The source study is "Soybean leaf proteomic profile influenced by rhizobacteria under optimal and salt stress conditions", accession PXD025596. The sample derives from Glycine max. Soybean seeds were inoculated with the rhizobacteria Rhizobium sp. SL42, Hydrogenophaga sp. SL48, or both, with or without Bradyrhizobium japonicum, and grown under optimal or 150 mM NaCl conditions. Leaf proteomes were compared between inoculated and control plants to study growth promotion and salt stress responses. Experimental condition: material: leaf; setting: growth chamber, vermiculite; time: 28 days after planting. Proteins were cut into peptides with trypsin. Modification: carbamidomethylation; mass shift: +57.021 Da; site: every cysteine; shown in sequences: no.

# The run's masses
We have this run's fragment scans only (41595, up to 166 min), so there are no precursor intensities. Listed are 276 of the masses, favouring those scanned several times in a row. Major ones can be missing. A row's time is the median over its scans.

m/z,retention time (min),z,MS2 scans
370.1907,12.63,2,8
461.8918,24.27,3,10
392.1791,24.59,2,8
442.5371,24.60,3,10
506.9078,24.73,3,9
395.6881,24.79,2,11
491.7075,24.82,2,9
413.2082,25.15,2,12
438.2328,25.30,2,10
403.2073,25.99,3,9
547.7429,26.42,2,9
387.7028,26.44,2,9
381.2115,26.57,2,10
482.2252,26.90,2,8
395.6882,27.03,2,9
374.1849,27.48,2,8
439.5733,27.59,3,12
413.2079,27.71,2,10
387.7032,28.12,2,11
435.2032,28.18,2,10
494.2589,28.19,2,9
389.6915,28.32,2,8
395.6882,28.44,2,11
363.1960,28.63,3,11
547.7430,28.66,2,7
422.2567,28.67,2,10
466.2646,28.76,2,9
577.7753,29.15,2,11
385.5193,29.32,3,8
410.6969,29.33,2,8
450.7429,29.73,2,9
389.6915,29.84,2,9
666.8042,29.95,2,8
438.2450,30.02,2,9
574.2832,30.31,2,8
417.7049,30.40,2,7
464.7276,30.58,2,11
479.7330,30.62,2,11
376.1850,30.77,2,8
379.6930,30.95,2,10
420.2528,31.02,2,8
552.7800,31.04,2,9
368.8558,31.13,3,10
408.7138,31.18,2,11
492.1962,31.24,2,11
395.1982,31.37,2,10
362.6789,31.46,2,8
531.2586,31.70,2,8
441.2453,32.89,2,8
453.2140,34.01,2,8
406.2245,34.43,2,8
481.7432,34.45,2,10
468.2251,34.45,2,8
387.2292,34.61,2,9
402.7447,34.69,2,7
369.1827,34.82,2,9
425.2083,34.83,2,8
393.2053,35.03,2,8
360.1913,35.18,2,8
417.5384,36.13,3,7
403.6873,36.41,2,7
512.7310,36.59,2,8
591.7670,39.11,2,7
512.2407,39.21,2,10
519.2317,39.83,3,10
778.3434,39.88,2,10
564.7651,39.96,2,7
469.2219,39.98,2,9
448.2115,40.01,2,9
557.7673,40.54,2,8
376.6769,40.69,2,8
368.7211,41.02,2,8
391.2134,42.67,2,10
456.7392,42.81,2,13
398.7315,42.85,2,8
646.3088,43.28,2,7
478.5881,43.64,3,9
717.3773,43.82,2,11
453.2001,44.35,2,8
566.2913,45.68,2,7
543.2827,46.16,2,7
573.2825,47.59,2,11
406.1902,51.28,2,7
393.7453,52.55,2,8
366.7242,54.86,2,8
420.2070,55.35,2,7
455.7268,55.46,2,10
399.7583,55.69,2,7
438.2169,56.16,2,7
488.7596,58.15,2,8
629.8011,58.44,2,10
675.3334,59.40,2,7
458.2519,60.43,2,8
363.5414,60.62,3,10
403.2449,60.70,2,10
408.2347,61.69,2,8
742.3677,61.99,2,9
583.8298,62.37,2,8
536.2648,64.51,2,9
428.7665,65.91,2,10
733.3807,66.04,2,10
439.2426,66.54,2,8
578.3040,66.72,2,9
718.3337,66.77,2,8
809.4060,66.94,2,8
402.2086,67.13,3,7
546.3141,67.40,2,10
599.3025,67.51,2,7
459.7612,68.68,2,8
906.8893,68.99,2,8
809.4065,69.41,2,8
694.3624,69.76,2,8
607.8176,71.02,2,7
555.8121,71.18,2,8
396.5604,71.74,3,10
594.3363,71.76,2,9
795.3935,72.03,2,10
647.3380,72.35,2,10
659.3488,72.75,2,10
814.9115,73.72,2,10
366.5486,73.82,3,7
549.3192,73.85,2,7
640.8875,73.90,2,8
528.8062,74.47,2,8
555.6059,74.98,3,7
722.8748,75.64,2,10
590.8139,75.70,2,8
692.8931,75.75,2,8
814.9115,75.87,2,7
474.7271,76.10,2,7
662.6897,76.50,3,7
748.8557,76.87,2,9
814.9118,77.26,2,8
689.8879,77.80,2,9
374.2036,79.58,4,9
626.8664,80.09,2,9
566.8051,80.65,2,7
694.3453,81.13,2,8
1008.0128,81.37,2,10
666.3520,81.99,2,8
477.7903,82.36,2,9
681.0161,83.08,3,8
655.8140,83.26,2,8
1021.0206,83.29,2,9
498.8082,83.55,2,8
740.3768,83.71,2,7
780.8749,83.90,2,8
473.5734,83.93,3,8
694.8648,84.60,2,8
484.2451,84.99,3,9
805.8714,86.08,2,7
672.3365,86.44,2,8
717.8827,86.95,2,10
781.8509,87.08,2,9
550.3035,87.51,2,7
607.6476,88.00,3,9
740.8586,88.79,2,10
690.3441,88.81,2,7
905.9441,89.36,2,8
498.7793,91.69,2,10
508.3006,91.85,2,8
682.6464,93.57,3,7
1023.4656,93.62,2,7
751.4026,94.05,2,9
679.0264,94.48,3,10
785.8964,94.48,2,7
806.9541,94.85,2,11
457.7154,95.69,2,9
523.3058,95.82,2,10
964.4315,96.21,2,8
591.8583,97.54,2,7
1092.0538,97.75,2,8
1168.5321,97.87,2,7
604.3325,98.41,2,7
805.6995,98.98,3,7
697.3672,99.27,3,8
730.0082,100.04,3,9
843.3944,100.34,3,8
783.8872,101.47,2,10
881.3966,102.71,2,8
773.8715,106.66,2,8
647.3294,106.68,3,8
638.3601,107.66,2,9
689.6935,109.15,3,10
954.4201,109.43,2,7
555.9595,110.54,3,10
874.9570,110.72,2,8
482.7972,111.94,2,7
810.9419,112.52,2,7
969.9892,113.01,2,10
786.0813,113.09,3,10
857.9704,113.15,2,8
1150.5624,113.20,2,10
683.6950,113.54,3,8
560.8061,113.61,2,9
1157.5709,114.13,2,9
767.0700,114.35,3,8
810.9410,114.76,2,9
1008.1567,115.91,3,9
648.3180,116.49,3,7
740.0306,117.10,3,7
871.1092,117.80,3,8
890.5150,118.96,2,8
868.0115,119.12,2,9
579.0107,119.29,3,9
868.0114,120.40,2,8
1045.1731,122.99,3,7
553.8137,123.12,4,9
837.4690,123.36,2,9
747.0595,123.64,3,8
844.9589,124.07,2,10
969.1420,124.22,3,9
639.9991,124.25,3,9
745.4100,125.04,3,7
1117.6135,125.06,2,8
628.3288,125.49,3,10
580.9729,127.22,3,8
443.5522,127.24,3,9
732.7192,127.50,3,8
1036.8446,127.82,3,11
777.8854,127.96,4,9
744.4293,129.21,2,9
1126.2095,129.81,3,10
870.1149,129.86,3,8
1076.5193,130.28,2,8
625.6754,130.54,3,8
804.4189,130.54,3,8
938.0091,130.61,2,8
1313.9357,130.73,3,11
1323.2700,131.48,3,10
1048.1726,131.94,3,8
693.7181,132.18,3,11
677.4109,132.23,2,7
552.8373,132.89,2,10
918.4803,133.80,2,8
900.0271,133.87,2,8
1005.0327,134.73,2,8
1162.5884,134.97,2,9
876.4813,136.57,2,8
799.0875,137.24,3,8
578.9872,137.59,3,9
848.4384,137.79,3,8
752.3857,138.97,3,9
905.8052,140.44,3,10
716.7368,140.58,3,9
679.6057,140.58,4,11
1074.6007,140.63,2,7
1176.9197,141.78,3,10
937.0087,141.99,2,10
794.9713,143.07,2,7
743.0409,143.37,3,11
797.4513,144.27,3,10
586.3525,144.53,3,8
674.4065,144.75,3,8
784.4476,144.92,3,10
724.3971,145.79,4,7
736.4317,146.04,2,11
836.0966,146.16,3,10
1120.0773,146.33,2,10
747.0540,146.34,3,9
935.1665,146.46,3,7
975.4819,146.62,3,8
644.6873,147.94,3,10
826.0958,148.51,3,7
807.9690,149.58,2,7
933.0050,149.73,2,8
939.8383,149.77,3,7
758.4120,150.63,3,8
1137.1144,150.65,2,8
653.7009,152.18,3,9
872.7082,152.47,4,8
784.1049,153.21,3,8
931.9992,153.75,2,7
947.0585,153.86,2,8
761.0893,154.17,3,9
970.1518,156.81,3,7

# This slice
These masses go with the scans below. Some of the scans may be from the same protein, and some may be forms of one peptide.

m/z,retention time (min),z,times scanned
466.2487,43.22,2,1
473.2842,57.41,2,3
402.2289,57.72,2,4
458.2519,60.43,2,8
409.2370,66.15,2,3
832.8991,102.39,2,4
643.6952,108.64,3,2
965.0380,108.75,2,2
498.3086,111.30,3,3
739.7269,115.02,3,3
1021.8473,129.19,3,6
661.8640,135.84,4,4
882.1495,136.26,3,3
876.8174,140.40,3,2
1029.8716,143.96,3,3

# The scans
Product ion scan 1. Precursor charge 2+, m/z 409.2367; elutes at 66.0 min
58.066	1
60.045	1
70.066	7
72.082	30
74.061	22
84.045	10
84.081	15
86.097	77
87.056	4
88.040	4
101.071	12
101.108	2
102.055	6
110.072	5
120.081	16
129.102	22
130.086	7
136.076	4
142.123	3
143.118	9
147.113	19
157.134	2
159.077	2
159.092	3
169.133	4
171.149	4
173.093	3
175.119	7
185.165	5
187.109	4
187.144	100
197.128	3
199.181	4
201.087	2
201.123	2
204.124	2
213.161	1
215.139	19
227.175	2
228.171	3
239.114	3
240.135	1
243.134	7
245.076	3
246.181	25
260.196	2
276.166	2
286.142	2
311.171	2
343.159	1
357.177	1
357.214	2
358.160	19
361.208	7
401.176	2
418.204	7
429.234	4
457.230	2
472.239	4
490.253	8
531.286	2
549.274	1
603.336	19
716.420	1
Fragment assignments: 72.082 -> imm. V, 74.061 -> a(1), 84.045 -> imm. E-H2O, 84.081 -> imm. K-NH3, 86.097 -> imm. L/I, 88.040 -> imm. D, 101.108 -> imm. K, 102.055 -> imm. E, 129.102 -> y(1)-H2O, 130.086 -> y(1)-NH3, 147.113 -> y(1), 187.144 -> a(2), 197.128 -> b(2)-H2O, 199.181 -> LL-CO internal, 215.139 -> b(2), 227.175 -> LL internal, 228.171 -> y(2)-H2O, 243.134 -> LE internal, 245.076 -> ED internal, 246.181 -> y(2), 358.160 -> LED internal, 361.208 -> y(3), 457.230 -> LEDV internal, 472.239 -> y(4)-H2O, 490.253 -> y(4), 603.336 -> y(5), 716.420 -> y(6)
Interpretation: TLLEDVK (0.99)

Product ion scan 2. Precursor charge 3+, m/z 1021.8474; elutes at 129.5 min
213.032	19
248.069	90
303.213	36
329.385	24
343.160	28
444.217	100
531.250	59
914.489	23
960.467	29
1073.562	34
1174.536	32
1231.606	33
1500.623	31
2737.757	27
Fragment assignments: 343.160 -> b(4)-H2O, 444.217 -> y(4), 531.250 -> y(5), 914.489 -> b(9)-H2O, 960.467 -> y(9), 1073.562 -> y(10), 1231.606 -> y(12)
Interpretation: TTTGTPFLIPTTGTGAWESALTNTLSPGDR (0.60); else other (0.40)

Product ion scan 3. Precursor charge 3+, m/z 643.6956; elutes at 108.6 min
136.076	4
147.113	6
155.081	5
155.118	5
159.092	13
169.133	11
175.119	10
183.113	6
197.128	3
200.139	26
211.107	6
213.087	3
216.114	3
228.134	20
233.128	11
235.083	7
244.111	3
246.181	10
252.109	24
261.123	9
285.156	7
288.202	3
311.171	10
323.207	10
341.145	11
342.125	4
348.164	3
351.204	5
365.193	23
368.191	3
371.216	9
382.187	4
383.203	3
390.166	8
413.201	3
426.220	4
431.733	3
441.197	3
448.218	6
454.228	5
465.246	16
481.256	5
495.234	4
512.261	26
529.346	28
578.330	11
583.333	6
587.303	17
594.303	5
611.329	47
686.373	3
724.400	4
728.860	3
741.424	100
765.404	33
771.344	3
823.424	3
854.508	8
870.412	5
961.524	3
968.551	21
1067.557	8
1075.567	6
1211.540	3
Fragment assignments: 155.081 -> PG internal, 169.133 -> VP-CO internal, 175.119 -> y(1), 197.128 -> VP internal, 213.087 -> PD internal, 235.083 -> b(2)-NH3, 252.109 -> b(2), 288.202 -> y(2), 311.171 -> PVN internal, 341.145 -> PDQ internal, 348.164 -> b(3)-NH3, 351.204 -> VPGP internal, 365.193 -> b(3), 368.191 -> GPVN internal, 371.216 -> y(6)²⁺, 383.203 -> b(7)²⁺, 431.733 -> b(8)²⁺, 454.228 -> IPDQ internal, 465.246 -> PGPVN internal, 495.234 -> b(4)-NH3, 512.261 -> b(4), 529.346 -> y(4), 578.330 -> PGPVNI internal, 583.333 -> a(5), 594.303 -> b(5)-NH3, 611.329 -> b(5), 724.400 -> y(6)-NH3, 741.424 -> y(6), 765.404 -> b(7), 854.508 -> y(7), 961.524 -> b(9), 968.551 -> y(8), 1075.567 -> b(10)
Interpretation: NHLFVPGPVNIPDQIIR (0.99)
Probable second peptide in the scan: NLGWPYEPFHVPEDVK (3+, m/z 642.98): 147.113 -> y(1), 228.134 -> b(2), 246.181 -> y(2), 285.156 -> b(3), 587.303 -> y(5), 686.373 -> y(6), 1067.557 -> y(9)

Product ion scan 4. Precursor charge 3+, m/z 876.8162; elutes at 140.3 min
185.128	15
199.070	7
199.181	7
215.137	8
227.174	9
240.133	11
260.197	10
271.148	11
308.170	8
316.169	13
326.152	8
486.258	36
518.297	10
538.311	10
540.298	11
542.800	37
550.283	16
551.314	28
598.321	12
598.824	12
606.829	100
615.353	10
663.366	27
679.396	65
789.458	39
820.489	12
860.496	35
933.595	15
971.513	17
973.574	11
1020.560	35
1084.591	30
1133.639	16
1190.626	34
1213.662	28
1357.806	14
Fragment assignments: 185.128 -> LA internal, 199.181 -> LL-CO internal, 227.174 -> LL internal, 260.197 -> y(2), 308.170 -> b(3), 486.258 -> b(9)²⁺, 542.800 -> b(10)²⁺, 598.321 -> b(11)-NH3²⁺, 598.824 -> b(11)-NH3²⁺+i, 606.829 -> b(11)²⁺, 615.353 -> y(5)-H2O, 663.366 -> b(12)²⁺, 789.458 -> y(7), 860.496 -> y(8), 971.513 -> b(9), 973.574 -> y(9), 1084.591 -> b(10), 1190.626 -> y(11)
Interpretation: IGHLGHLNELQLLGCLAGVEMILK (0.90)

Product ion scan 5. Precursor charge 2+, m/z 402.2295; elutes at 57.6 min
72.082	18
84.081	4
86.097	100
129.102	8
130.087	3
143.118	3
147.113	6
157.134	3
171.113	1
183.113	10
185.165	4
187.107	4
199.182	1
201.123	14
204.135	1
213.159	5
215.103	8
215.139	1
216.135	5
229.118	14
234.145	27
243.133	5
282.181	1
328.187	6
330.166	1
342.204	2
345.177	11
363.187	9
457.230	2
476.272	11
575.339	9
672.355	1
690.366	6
Fragment assignments: 72.082 -> imm. V, 84.081 -> imm. K-NH3, 86.097 -> imm. L/I, 129.102 -> y(1)-H2O, 130.087 -> y(1)-NH3, 147.113 -> y(1), 185.165 -> VL-CO internal, 187.107 -> DV-CO internal, 201.123 -> a(2), 213.159 -> VL internal, 215.103 -> DV internal, 215.139 -> LE-CO internal, 216.135 -> y(2)-H2O, 229.118 -> b(2), 234.145 -> y(2), 243.133 -> LE internal, 328.187 -> b(3), 330.166 -> LES internal, 342.204 -> VLE internal, 345.177 -> y(3)-H2O, 363.187 -> y(3), 457.230 -> DVLE internal, 476.272 -> y(4), 575.339 -> y(5), 672.355 -> y(6)-H2O, 690.366 -> y(6)
Interpretation: LDVLESK (0.99)

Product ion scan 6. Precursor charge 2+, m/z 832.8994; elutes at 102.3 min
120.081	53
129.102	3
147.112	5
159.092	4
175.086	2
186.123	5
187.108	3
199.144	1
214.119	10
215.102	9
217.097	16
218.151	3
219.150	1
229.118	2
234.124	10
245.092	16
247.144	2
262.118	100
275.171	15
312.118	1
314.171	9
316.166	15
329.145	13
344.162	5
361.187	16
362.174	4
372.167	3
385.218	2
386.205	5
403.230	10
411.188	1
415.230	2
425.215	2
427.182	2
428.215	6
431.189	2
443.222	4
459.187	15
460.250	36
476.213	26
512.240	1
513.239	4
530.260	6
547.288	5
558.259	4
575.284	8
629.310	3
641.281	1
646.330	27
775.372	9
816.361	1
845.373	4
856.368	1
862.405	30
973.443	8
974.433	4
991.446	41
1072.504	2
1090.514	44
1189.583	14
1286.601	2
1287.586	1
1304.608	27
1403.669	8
Fragment assignments: 120.081 -> imm. F, 129.102 -> y(1)-H2O, 147.112 -> y(1), 159.092 -> imm. W, 186.123 -> NV-CO internal, 187.108 -> VD-CO internal, 199.144 -> VV internal, 214.119 -> NV internal, 215.102 -> VD internal, 218.151 -> y(2), 229.118 -> VE internal, 234.124 -> a(2), 245.092 -> b(2)-NH3, 262.118 -> b(2), 275.171 -> y(3), 314.171 -> VDV internal, 329.145 -> NVD internal, 344.162 -> b(3)-NH3, 361.187 -> b(3), 372.167 -> WGQ internal, 385.218 -> y(4)-H2O, 386.205 -> y(4)-NH3, 403.230 -> y(4), 428.215 -> NVDV internal, 443.222 -> y(5)-NH3, 459.187 -> b(4)-NH3, 460.250 -> y(5), 476.213 -> b(4), 547.288 -> a(5), 558.259 -> b(5)-NH3, 575.284 -> b(5), 646.330 -> y(6), 775.372 -> y(7), 845.373 -> y(8)-NH3, 862.405 -> y(8), 973.443 -> y(9)-H2O, 991.446 -> y(9), 1072.504 -> y(10)-H2O, 1090.514 -> y(10), 1189.583 -> y(11), 1286.601 -> y(12)-H2O, 1287.586 -> y(12)-NH3, 1304.608 -> y(12), 1403.669 -> y(13)
Interpretation: FNVDVVESEWGQGAK (0.99)

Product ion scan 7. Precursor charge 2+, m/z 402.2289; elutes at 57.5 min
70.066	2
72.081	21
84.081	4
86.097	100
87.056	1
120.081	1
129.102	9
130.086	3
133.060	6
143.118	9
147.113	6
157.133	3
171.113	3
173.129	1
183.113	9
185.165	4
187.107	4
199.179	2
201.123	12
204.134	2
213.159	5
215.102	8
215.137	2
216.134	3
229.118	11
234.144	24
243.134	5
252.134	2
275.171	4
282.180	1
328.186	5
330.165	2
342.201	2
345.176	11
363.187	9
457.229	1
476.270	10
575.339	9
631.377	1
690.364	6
Same precursor as scan 5 and at about the same time. Recurring here: scan 5's b(2), b(3), y(1), y(2), y(3), y(4), y(5) and y(6).
Fragment assignments: 72.081 -> imm. V, 84.081 -> imm. K-NH3, 86.097 -> imm. L/I, 129.102 -> y(1)-H2O, 130.086 -> y(1)-NH3, 147.113 -> y(1), 185.165 -> VL-CO internal, 187.107 -> DV-CO internal, 201.123 -> a(2), 213.159 -> VL internal, 215.102 -> DV internal, 215.137 -> LE-CO internal, 216.134 -> y(2)-H2O, 229.118 -> b(2), 234.144 -> y(2), 243.134 -> LE internal, 328.186 -> b(3), 330.165 -> LES internal, 342.201 -> VLE internal, 345.176 -> y(3)-H2O, 363.187 -> y(3), 457.229 -> DVLE internal, 476.270 -> y(4), 575.339 -> y(5), 690.364 -> y(6)
Interpretation: LDVLESK (0.99)

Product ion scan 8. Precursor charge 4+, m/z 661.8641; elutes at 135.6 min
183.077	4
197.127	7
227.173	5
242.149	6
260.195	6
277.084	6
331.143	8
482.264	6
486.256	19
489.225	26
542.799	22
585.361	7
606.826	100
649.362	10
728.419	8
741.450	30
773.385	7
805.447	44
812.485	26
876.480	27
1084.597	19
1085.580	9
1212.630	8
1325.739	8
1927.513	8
Compared with scan 4, this peptide measures about 16.00 Da heavier. Recurring here: that scan's b(9)²⁺, b(10), b(10)²⁺, b(11)²⁺ and y(2). Shifted by that mass: scan 4's y(7) to 805.447, y(8) to 876.480.
Fragment assignments: 227.173 -> LL internal, 242.149 -> LQ internal, 260.195 -> y(2), 277.084 -> EM[Oxidation] internal, 331.143 -> LGC internal, 486.256 -> b(9)²⁺, 542.799 -> b(10)²⁺, 585.361 -> y(5)-CH4SO, 606.826 -> b(11)²⁺, 649.362 -> y(5), 728.419 -> b(7), 741.450 -> y(7)-CH4SO, 805.447 -> y(7), 812.485 -> y(8)-CH4SO, 876.480 -> y(8), 1084.597 -> b(10), 1212.630 -> b(11), 1325.739 -> b(12)
Interpretation: IGHLGHLNELQLLGCLAGVEM[Oxidation]ILK (0.90)

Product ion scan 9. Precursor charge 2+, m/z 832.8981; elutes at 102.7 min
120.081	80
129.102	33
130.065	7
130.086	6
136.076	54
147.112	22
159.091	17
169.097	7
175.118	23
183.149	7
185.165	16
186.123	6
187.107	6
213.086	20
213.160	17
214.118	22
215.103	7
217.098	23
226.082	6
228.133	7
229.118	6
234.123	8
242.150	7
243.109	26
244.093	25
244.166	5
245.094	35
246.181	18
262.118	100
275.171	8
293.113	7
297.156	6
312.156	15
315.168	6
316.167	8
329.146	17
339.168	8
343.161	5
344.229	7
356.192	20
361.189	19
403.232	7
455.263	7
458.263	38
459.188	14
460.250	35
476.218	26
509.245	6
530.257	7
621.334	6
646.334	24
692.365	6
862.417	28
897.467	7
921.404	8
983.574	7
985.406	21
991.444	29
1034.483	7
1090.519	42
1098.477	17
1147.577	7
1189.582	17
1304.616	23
Same precursor as scan 6 and at about the same time. Shared peaks include scan 6's y(4), y(5), y(6), y(8), y(9), y(10), y(11) and y(12).
Fragment assignments: 120.081 -> imm. F, 129.102 -> y(1)-H2O, 130.086 -> y(1)-NH3, 147.112 -> y(1), 159.091 -> imm. W, 186.123 -> NV-CO internal, 187.107 -> VD-CO internal, 214.118 -> NV internal, 215.103 -> VD internal, 229.118 -> VE internal, 234.123 -> a(2), 243.109 -> GQG internal, 245.094 -> b(2)-NH3, 262.118 -> b(2), 275.171 -> y(3), 329.146 -> NVD internal, 361.189 -> b(3), 403.232 -> y(4), 459.188 -> b(4)-NH3, 460.250 -> y(5), 476.218 -> b(4), 646.334 -> y(6), 862.417 -> y(8), 991.444 -> y(9), 1090.519 -> y(10), 1189.582 -> y(11), 1304.616 -> y(12)
Interpretation: FNVDVVESEWGQGAK (0.99)

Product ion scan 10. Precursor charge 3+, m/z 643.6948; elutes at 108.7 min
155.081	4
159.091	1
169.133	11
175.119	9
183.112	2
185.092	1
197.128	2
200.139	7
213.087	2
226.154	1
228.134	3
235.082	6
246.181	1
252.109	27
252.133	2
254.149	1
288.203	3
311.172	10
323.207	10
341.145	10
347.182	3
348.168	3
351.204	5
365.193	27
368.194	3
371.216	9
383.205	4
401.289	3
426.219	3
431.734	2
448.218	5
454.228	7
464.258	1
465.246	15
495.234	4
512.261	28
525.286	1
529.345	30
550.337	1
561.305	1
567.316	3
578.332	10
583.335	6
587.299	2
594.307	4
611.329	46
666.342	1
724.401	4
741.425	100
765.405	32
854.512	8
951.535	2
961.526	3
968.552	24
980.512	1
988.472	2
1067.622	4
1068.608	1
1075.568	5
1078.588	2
The same precursor as scan 3 and at about the same time. Recurring here: scan 3's b(10), y(1), y(2), y(4), y(6), y(6)²⁺, y(7) and y(8).
Fragment assignments: 155.081 -> PG internal, 169.133 -> VP-CO internal, 175.119 -> y(1), 185.092 -> PD-CO internal, 197.128 -> VP internal, 200.139 -> NI-CO internal, 213.087 -> PD internal, 228.134 -> NI internal, 235.082 -> b(2)-NH3, 252.109 -> b(2), 252.133 -> PGP internal, 254.149 -> VPG internal, 288.203 -> y(2), 311.172 -> PVN internal, 341.145 -> PDQ internal, 347.182 -> b(3)-H2O, 348.168 -> b(3)-NH3, 351.204 -> VPGP internal, 365.193 -> b(3), 368.194 -> GPVN internal, 371.216 -> y(6)²⁺, 383.205 -> b(7)²⁺, 401.289 -> y(3), 431.734 -> b(8)²⁺, 454.228 -> IPDQ internal, 465.246 -> PGPVN internal, 495.234 -> b(4)-NH3, 512.261 -> b(4), 529.345 -> y(4), 567.316 -> PDQII internal, 578.332 -> PGPVNI internal, 583.335 -> a(5), 594.307 -> b(5)-NH3, 611.329 -> b(5), 724.401 -> y(6)-NH3, 741.425 -> y(6), 765.405 -> b(7), 854.512 -> y(7), 961.526 -> b(9), 968.552 -> y(8), 1067.622 -> y(9), 1075.568 -> b(10)
Interpretation: NHLFVPGPVNIPDQIIR (0.99)

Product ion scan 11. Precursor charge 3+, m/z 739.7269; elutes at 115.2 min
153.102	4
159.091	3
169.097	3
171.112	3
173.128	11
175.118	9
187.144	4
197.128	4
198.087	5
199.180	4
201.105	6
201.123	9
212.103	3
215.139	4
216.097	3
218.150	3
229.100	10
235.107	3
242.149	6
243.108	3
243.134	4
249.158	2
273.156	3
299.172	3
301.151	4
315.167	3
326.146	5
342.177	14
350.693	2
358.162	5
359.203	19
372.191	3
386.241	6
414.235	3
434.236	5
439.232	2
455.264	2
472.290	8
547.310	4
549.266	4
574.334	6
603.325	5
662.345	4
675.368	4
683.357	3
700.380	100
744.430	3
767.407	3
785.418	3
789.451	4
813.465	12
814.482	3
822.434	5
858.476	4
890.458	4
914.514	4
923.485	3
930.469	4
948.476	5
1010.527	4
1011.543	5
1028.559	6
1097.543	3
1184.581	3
Fragment assignments: 153.102 -> b(2)-H2O, 171.112 -> b(2), 175.118 -> y(1), 187.144 -> TI-CO internal, 197.128 -> TI-H2O internal, 198.087 -> NT-H2O internal, 201.105 -> PM-CO internal, 215.139 -> TI internal, 216.097 -> NT internal, 229.100 -> PM internal, 235.107 -> AY internal, 242.149 -> LQ internal, 243.108 -> QN internal, 299.172 -> GVAA internal, 301.151 -> GSGV internal, 315.167 -> b(4), 342.177 -> y(3)-NH3, 350.693 -> y(6)²⁺, 359.203 -> y(3), 386.241 -> a(5), 414.235 -> b(5), 455.264 -> y(4)-NH3, 472.290 -> y(4), 603.325 -> y(5), 683.357 -> y(6)-NH3, 700.380 -> y(6), 767.407 -> b(10)-H2O, 785.418 -> b(10), 813.465 -> y(7), 822.434 -> y(15)-H2O²⁺, 914.514 -> y(8), 930.469 -> b(11)-H2O, 948.476 -> b(11), 1011.543 -> y(9)-NH3, 1028.559 -> y(9)
Interpretation: LGSGVAAASAYLQNTIPMIPSR (0.99)
Probable second peptide in the scan: LKDFLATIESSSTFQSEIAK (3+, m/z 739.05): 218.150 -> y(2), 547.310 -> y(5), 675.368 -> y(6), 789.451 -> b(7), 923.485 -> y(8), 1097.543 -> y(10), 1184.581 -> y(11)

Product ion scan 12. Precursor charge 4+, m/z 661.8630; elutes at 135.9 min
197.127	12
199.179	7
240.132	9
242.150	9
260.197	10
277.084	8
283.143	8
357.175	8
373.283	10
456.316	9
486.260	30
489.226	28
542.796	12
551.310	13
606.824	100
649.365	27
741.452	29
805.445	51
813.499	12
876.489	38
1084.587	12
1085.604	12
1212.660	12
The same precursor as scan 8 and at about the same time. The peaks in common include scan 8's b(9)²⁺, b(10), b(10)²⁺, b(11)²⁺, y(2), y(5), y(7) and y(8).
Fragment assignments: 242.150 -> LQ internal, 260.197 -> y(2), 277.084 -> EM[Oxidation] internal, 357.175 -> LNE internal, 373.283 -> y(3), 456.316 -> y(4)-CH4SO, 486.260 -> b(9)²⁺, 542.796 -> b(10)²⁺, 606.824 -> b(11)²⁺, 649.365 -> y(5), 741.452 -> y(7)-CH4SO, 805.445 -> y(7), 876.489 -> y(8), 1084.587 -> b(10), 1085.604 -> y(10)-CH4SO, 1212.660 -> b(11)
Interpretation: IGHLGHLNELQLLGCLAGVEM[Oxidation]ILK (0.90)

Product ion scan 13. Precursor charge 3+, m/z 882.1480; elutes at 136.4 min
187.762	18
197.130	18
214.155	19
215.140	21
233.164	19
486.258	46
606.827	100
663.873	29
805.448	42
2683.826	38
The same neutral mass as scan 12, at another charge and at about the same time. Shared peaks include that scan's b(9)²⁺, b(11)²⁺ and y(7).
Fragment assignments: 486.258 -> b(9)²⁺, 606.827 -> b(11)²⁺, 805.448 -> y(7)
Interpretation: IGHLGHLNELQLLGCLAGVEM[Oxidation]ILK (0.60); else other (0.40)

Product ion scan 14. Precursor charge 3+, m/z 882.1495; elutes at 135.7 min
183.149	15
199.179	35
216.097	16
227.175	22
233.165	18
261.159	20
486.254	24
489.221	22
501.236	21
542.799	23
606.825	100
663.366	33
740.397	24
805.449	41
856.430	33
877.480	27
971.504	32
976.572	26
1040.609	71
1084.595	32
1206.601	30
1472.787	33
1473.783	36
Same neutral mass as scan 8, in a different charge state and at about the same time. The peaks in common include scan 8's b(9)²⁺, b(10), b(10)²⁺, b(11)²⁺ and y(7).
Fragment assignments: 199.179 -> LL-CO internal, 227.175 -> LL internal, 486.254 -> b(9)²⁺, 542.799 -> b(10)²⁺, 606.825 -> b(11)²⁺, 663.366 -> b(12)²⁺, 805.449 -> y(7), 971.504 -> b(9), 1084.595 -> b(10), 1206.601 -> y(11)
Interpretation: IGHLGHLNELQLLGCLAGVEM[Oxidation]ILK (0.90)

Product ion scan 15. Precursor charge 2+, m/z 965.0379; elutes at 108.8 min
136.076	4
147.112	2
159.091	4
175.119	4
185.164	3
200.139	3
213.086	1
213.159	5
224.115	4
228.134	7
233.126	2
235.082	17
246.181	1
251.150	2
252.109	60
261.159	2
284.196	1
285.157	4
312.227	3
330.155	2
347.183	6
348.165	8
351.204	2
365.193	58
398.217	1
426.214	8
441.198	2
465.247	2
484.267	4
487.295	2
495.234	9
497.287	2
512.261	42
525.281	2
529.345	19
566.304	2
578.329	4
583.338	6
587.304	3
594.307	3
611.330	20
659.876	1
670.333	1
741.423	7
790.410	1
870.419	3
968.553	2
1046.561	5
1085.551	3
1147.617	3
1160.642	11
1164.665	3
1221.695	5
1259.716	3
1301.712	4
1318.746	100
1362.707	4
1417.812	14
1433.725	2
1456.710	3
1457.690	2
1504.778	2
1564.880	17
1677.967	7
The same neutral mass as scan 10, at another charge and at about the same time. The peaks in common include scan 10's b(2), b(3), b(4), b(5), y(1), y(4), y(6) and y(8).
Fragment assignments: 175.119 -> y(1), 200.139 -> NI-CO internal, 213.086 -> PD internal, 224.115 -> a(2), 228.134 -> NI internal, 235.082 -> b(2)-NH3, 251.150 -> HL internal, 252.109 -> b(2), 261.159 -> LF internal, 347.183 -> b(3)-H2O, 348.165 -> b(3)-NH3, 351.204 -> VPGP internal, 365.193 -> b(3), 398.217 -> HLF internal, 465.247 -> PGPVN internal, 484.267 -> a(4), 495.234 -> b(4)-NH3, 497.287 -> HLFV internal, 512.261 -> b(4), 529.345 -> y(4), 578.329 -> PGPVNI internal, 583.338 -> a(5), 594.307 -> b(5)-NH3, 611.330 -> b(5), 659.876 -> y(12)²⁺, 741.423 -> y(6), 968.553 -> y(8), 1164.665 -> y(10), 1221.695 -> y(11), 1301.712 -> y(12)-NH3, 1318.746 -> y(12), 1417.812 -> y(13), 1564.880 -> y(14), 1677.967 -> y(15)
Interpretation: NHLFVPGPVNIPDQIIR (0.99)

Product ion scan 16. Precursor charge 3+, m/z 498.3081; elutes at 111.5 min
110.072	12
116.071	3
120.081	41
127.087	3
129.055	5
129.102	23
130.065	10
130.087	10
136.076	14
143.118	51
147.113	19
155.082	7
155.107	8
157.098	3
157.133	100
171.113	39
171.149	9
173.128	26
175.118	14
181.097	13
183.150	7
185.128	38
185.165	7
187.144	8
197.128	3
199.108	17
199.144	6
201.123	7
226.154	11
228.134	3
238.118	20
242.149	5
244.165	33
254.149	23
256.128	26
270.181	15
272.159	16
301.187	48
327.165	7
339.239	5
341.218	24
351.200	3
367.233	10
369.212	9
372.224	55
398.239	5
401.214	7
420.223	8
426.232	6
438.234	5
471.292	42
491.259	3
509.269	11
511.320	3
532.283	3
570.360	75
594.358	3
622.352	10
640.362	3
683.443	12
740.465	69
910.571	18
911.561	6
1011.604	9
Fragment assignments: 127.087 -> GP-CO internal, 129.102 -> y(1)-H2O, 130.087 -> y(1)-NH3, 143.118 -> GI-CO internal, 147.113 -> y(1), 155.082 -> GP internal, 157.133 -> a(2), 171.113 -> GI internal, 171.149 -> VV-CO internal, 173.128 -> LS-CO internal, 181.097 -> PT-H2O internal, 185.128 -> b(2), 199.108 -> PT internal, 199.144 -> VV internal, 201.123 -> LS internal, 226.154 -> y(2)-H2O, 228.134 -> GIG internal, 238.118 -> PTG-H2O internal, 244.165 -> y(2), 254.149 -> b(3)-H2O, 256.128 -> PTG internal, 270.181 -> GIV internal, 272.159 -> b(3), 301.187 -> y(3), 341.218 -> GIGI internal, 367.233 -> b(4)-H2O, 369.212 -> LPTG internal, 372.224 -> y(4), 426.232 -> PTGIG internal, 471.292 -> y(5), 570.360 -> y(6), 622.352 -> b(7)-H2O, 640.362 -> b(7), 683.443 -> y(7), 740.465 -> y(8), 910.571 -> y(10)
Interpretation: ALSLPTGIGIVVAGPK (0.99)

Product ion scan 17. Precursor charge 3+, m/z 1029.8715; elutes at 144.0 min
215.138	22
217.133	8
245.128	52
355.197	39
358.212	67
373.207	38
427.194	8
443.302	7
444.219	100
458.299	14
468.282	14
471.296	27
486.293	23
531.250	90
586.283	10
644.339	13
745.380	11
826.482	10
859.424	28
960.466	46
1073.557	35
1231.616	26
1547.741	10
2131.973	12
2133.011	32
Fragment assignments: 215.138 -> b(2), 217.133 -> PF-CO internal, 245.128 -> PF internal, 355.197 -> b(4)-H2O, 358.212 -> IPF internal, 373.207 -> b(4), 427.194 -> y(4)-NH3, 444.219 -> y(4), 458.299 -> a(5), 468.282 -> b(5)-H2O, 471.296 -> IPFL internal, 486.293 -> b(5), 531.250 -> y(5), 644.339 -> y(6), 745.380 -> y(7), 859.424 -> y(8), 960.466 -> y(9), 1073.557 -> y(10), 1231.616 -> y(12)
Interpretation: TITGIPFLIPTTGTGAWESALTNTLSPGDR (0.90)

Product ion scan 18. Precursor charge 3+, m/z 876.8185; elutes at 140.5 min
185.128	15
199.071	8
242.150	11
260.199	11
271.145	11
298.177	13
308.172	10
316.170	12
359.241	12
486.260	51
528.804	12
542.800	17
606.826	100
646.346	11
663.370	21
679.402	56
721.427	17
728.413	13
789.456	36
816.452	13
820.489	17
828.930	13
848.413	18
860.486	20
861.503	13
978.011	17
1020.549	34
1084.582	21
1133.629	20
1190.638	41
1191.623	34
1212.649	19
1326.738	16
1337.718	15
Same precursor as scan 4 and at about the same time. Shared peaks include scan 4's b(10), b(10)²⁺, b(11)²⁺, b(12)²⁺, y(2), y(7), y(8) and y(11).
Fragment assignments: 185.128 -> LA internal, 242.150 -> LQ internal, 260.199 -> y(2), 308.172 -> b(3), 486.260 -> b(9)²⁺, 542.800 -> b(10)²⁺, 606.826 -> b(11)²⁺, 663.370 -> b(12)²⁺, 728.413 -> b(7), 789.456 -> y(7), 860.486 -> y(8), 1084.582 -> b(10), 1190.638 -> y(11), 1212.649 -> b(11)
Interpretation: IGHLGHLNELQLLGCLAGVEMILK (0.90)

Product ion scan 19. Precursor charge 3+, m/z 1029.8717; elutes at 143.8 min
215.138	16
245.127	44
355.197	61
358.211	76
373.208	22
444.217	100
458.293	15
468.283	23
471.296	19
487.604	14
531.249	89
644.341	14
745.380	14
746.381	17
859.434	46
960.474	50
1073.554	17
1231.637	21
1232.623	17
Same precursor as scan 17 and at about the same time. Recurring here: that scan's y(4), y(5), y(6), y(7), y(8), y(9), y(10) and y(12).
Fragment assignments: 215.138 -> b(2), 245.127 -> PF internal, 355.197 -> b(4)-H2O, 358.211 -> IPF internal, 373.208 -> b(4), 444.217 -> y(4), 468.283 -> b(5)-H2O, 471.296 -> IPFL internal, 531.249 -> y(5), 644.341 -> y(6), 745.380 -> y(7), 859.434 -> y(8), 960.474 -> y(9), 1073.554 -> y(10), 1231.637 -> y(12)
Interpretation: TITGIPFLIPTTGTGAWESALTNTLSPGDR (0.90)

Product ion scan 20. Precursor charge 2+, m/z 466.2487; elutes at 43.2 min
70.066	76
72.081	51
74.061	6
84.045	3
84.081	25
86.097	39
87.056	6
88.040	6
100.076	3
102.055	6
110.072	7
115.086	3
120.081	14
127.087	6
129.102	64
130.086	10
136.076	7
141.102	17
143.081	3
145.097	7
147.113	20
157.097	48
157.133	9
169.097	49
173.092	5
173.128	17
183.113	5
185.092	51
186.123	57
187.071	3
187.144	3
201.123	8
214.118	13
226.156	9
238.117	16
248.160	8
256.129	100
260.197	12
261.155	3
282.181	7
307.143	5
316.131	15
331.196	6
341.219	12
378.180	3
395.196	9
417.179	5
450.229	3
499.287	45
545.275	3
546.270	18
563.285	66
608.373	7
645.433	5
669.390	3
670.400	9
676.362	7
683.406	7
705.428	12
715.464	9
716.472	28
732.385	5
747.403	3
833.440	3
Fragment assignments: 70.066 -> imm. P, 74.061 -> imm. T, 84.081 -> imm. K-NH3, 86.097 -> imm. L/I, 129.102 -> y(1)-H2O, 130.086 -> y(1)-NH3, 141.102 -> PA-CO internal, 147.113 -> y(1), 157.097 -> a(2), 169.097 -> PA internal, 185.092 -> b(2), 238.117 -> b(3)-H2O, 248.160 -> y(2), 256.129 -> b(3), 282.181 -> PAI internal, 316.131 -> PAM[Oxidation] internal, 331.196 -> y(3)-CH4SO, 395.196 -> y(3), 417.179 -> PAM[Oxidation]T internal, 499.287 -> y(5)-CH4SO, 545.275 -> y(5)-H2O, 563.285 -> y(5), 676.362 -> y(6), 683.406 -> y(7)-CH4SO, 747.403 -> y(7)
Interpretation: SPAIPAM[Oxidation]TK (0.99)

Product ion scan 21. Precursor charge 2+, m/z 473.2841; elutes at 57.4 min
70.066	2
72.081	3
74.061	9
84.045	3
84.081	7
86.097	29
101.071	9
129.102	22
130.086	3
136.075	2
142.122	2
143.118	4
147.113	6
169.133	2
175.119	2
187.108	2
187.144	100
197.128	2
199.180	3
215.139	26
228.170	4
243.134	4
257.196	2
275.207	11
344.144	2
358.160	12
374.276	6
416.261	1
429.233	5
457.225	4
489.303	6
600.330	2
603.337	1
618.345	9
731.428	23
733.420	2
Against scan 1, this peptide measures about 128.09 Da heavier. Recurring here: scan 1's b(2) and y(1). Moved by the same mass: scan 1's y(2) to 374.276 (y(3) here), y(3) to 489.303 (y(4) here), y(4) to 618.345 (y(5) here), y(5) to 731.428 (y(6) here).
Fragment assignments: 72.081 -> imm. V, 74.061 -> a(1), 84.045 -> imm. E-H2O, 84.081 -> imm. K-NH3, 86.097 -> imm. L/I, 129.102 -> y(1)-H2O, 130.086 -> y(1)-NH3, 147.113 -> y(1), 187.144 -> a(2), 197.128 -> b(2)-H2O, 215.139 -> b(2), 228.170 -> VK internal, 243.134 -> LE internal, 257.196 -> y(2)-H2O, 275.207 -> y(2), 344.144 -> EDV internal, 358.160 -> LED internal, 374.276 -> y(3), 457.225 -> LEDV internal, 489.303 -> y(4), 600.330 -> y(5)-H2O, 618.345 -> y(5), 731.428 -> y(6)
Interpretation: TLLEDVKK (0.99)

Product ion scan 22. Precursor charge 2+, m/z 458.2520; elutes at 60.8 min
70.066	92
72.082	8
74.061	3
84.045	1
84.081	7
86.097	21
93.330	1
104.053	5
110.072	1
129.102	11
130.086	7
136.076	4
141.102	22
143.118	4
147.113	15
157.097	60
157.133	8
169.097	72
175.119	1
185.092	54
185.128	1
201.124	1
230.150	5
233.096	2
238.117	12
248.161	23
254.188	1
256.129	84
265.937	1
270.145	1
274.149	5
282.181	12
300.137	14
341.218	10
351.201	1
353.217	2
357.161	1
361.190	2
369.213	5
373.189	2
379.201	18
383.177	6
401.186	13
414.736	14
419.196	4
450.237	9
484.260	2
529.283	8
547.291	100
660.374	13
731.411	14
Against scan 20, this peptide measures about 15.99 Da lighter. Recurring here: scan 20's b(2), b(3), y(1) and y(2). Shifted by that mass: that scan's y(3) to 379.201, y(5) to 547.291, y(6) to 660.374, y(7) to 731.411.
Fragment assignments: 70.066 -> imm. P, 74.061 -> imm. T, 84.081 -> imm. K-NH3, 86.097 -> imm. L/I, 104.053 -> imm. M, 129.102 -> y(1)-H2O, 130.086 -> y(1)-NH3, 141.102 -> PA-CO internal, 147.113 -> y(1), 157.097 -> a(2), 157.133 -> AI-CO internal, 169.097 -> PA internal, 185.092 -> b(2), 185.128 -> AI internal, 230.150 -> y(2)-H2O, 233.096 -> MT internal, 238.117 -> b(3)-H2O, 248.161 -> y(2), 256.129 -> b(3), 274.149 -> y(5)²⁺, 282.181 -> PAI internal, 300.137 -> PAM internal, 341.218 -> a(4), 351.201 -> b(4)-H2O, 353.217 -> AIPA internal, 361.190 -> y(3)-H2O, 369.213 -> b(4), 379.201 -> y(3), 401.186 -> PAMT internal, 414.736 -> y(8)²⁺, 450.237 -> y(4), 529.283 -> y(5)-H2O, 547.291 -> y(5), 660.374 -> y(6), 731.411 -> y(7)
Interpretation: SPAIPAMTK (0.99)

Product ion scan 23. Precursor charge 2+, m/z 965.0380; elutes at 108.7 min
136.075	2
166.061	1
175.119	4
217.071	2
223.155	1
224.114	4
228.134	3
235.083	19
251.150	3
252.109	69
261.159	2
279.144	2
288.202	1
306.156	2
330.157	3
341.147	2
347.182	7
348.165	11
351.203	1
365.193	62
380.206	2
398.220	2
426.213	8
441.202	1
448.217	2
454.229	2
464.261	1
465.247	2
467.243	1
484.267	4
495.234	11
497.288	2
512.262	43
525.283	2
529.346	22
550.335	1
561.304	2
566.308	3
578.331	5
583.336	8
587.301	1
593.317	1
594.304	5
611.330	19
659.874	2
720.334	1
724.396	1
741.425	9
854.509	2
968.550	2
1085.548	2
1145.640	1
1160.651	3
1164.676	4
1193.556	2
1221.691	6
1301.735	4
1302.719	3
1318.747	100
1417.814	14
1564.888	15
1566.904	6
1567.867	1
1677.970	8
Same precursor as scan 15 and at about the same time. The peaks in common include scan 15's y(8), y(10), y(11), y(12), y(12)²⁺, y(13), y(14) and y(15).
Fragment assignments: 175.119 -> y(1), 223.155 -> HL-CO internal, 224.114 -> a(2), 228.134 -> NI internal, 235.083 -> b(2)-NH3, 251.150 -> HL internal, 252.109 -> b(2), 261.159 -> LF internal, 288.202 -> y(2), 341.147 -> PDQ internal, 347.182 -> b(3)-H2O, 348.165 -> b(3)-NH3, 351.203 -> VPGP internal, 365.193 -> b(3), 398.220 -> HLF internal, 454.229 -> IPDQ internal, 465.247 -> PGPVN internal, 484.267 -> a(4), 495.234 -> b(4)-NH3, 497.288 -> HLFV internal, 512.262 -> b(4), 529.346 -> y(4), 578.331 -> PGPVNI internal, 583.336 -> a(5), 593.317 -> b(5)-H2O, 594.304 -> b(5)-NH3, 611.330 -> b(5), 659.874 -> y(12)²⁺, 724.396 -> y(6)-NH3, 741.425 -> y(6), 854.509 -> y(7), 968.550 -> y(8), 1164.676 -> y(10), 1221.691 -> y(11), 1318.747 -> y(12), 1417.814 -> y(13), 1564.888 -> y(14), 1677.970 -> y(15)
Interpretation: NHLFVPGPVNIPDQIIR (0.99)

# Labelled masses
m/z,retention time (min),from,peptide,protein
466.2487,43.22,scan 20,SPAIPAM[Oxidation]TK,alanine--glyoxylate transaminase (K7MRF5)
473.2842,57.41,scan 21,TLLEDVKK,alanine--glyoxylate transaminase (K7MRF5)
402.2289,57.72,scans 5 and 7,LDVLESK,alanine--glyoxylate transaminase (K7MRF5)
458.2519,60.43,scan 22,SPAIPAMTK,alanine--glyoxylate transaminase (K7MRF5)
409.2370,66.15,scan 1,TLLEDVK,alanine--glyoxylate transaminase (K7MRF5)
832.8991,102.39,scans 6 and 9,FNVDVVESEWGQGAK,alanine--glyoxylate transaminase (K7MRF5)
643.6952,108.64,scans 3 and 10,NHLFVPGPVNIPDQIIR,alanine--glyoxylate transaminase (K7MRF5)
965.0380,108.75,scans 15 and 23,NHLFVPGPVNIPDQIIR,alanine--glyoxylate transaminase (K7MRF5)
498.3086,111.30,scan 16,ALSLPTGIGIVVAGPK,a variant or close relative of alanine--glyoxylate transaminase (K7MRF5)
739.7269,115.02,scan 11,LGSGVAAASAYLQNTIPMIPSR,a variant or close relative of alanine--glyoxylate transaminase (K7MRF5)
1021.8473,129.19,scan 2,TTTGTPFLIPTTGTGAWESALTNTLSPGDR (uncertain),"a variant or close relative of alanine--glyoxylate transaminase (K7MRF5), if the peptide is right"
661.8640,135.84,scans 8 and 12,IGHLGHLNELQLLGCLAGVEM[Oxidation]ILK,a variant or close relative of alanine--glyoxylate transaminase (K7MRF5)
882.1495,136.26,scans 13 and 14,IGHLGHLNELQLLGCLAGVEM[Oxidation]ILK,a variant or close relative of alanine--glyoxylate transaminase (K7MRF5)
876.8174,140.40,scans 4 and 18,IGHLGHLNELQLLGCLAGVEMILK,a variant or close relative of alanine--glyoxylate transaminase (K7MRF5)
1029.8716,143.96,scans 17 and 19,TITGIPFLIPTTGTGAWESALTNTLSPGDR,alanine--glyoxylate transaminase (K7MRF5)

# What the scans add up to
- Scans 1, 3, 4, 5, 6, 7, 8, 9, 10, 11, 12, 14, 15, 16, 17, 18, 19, 20, 21, 22 and 23: 10 peptides of alanine--glyoxylate transaminase (LOC100786630, K7MRF5) or of its close relatives. Scans 2 and 13 may belong here too.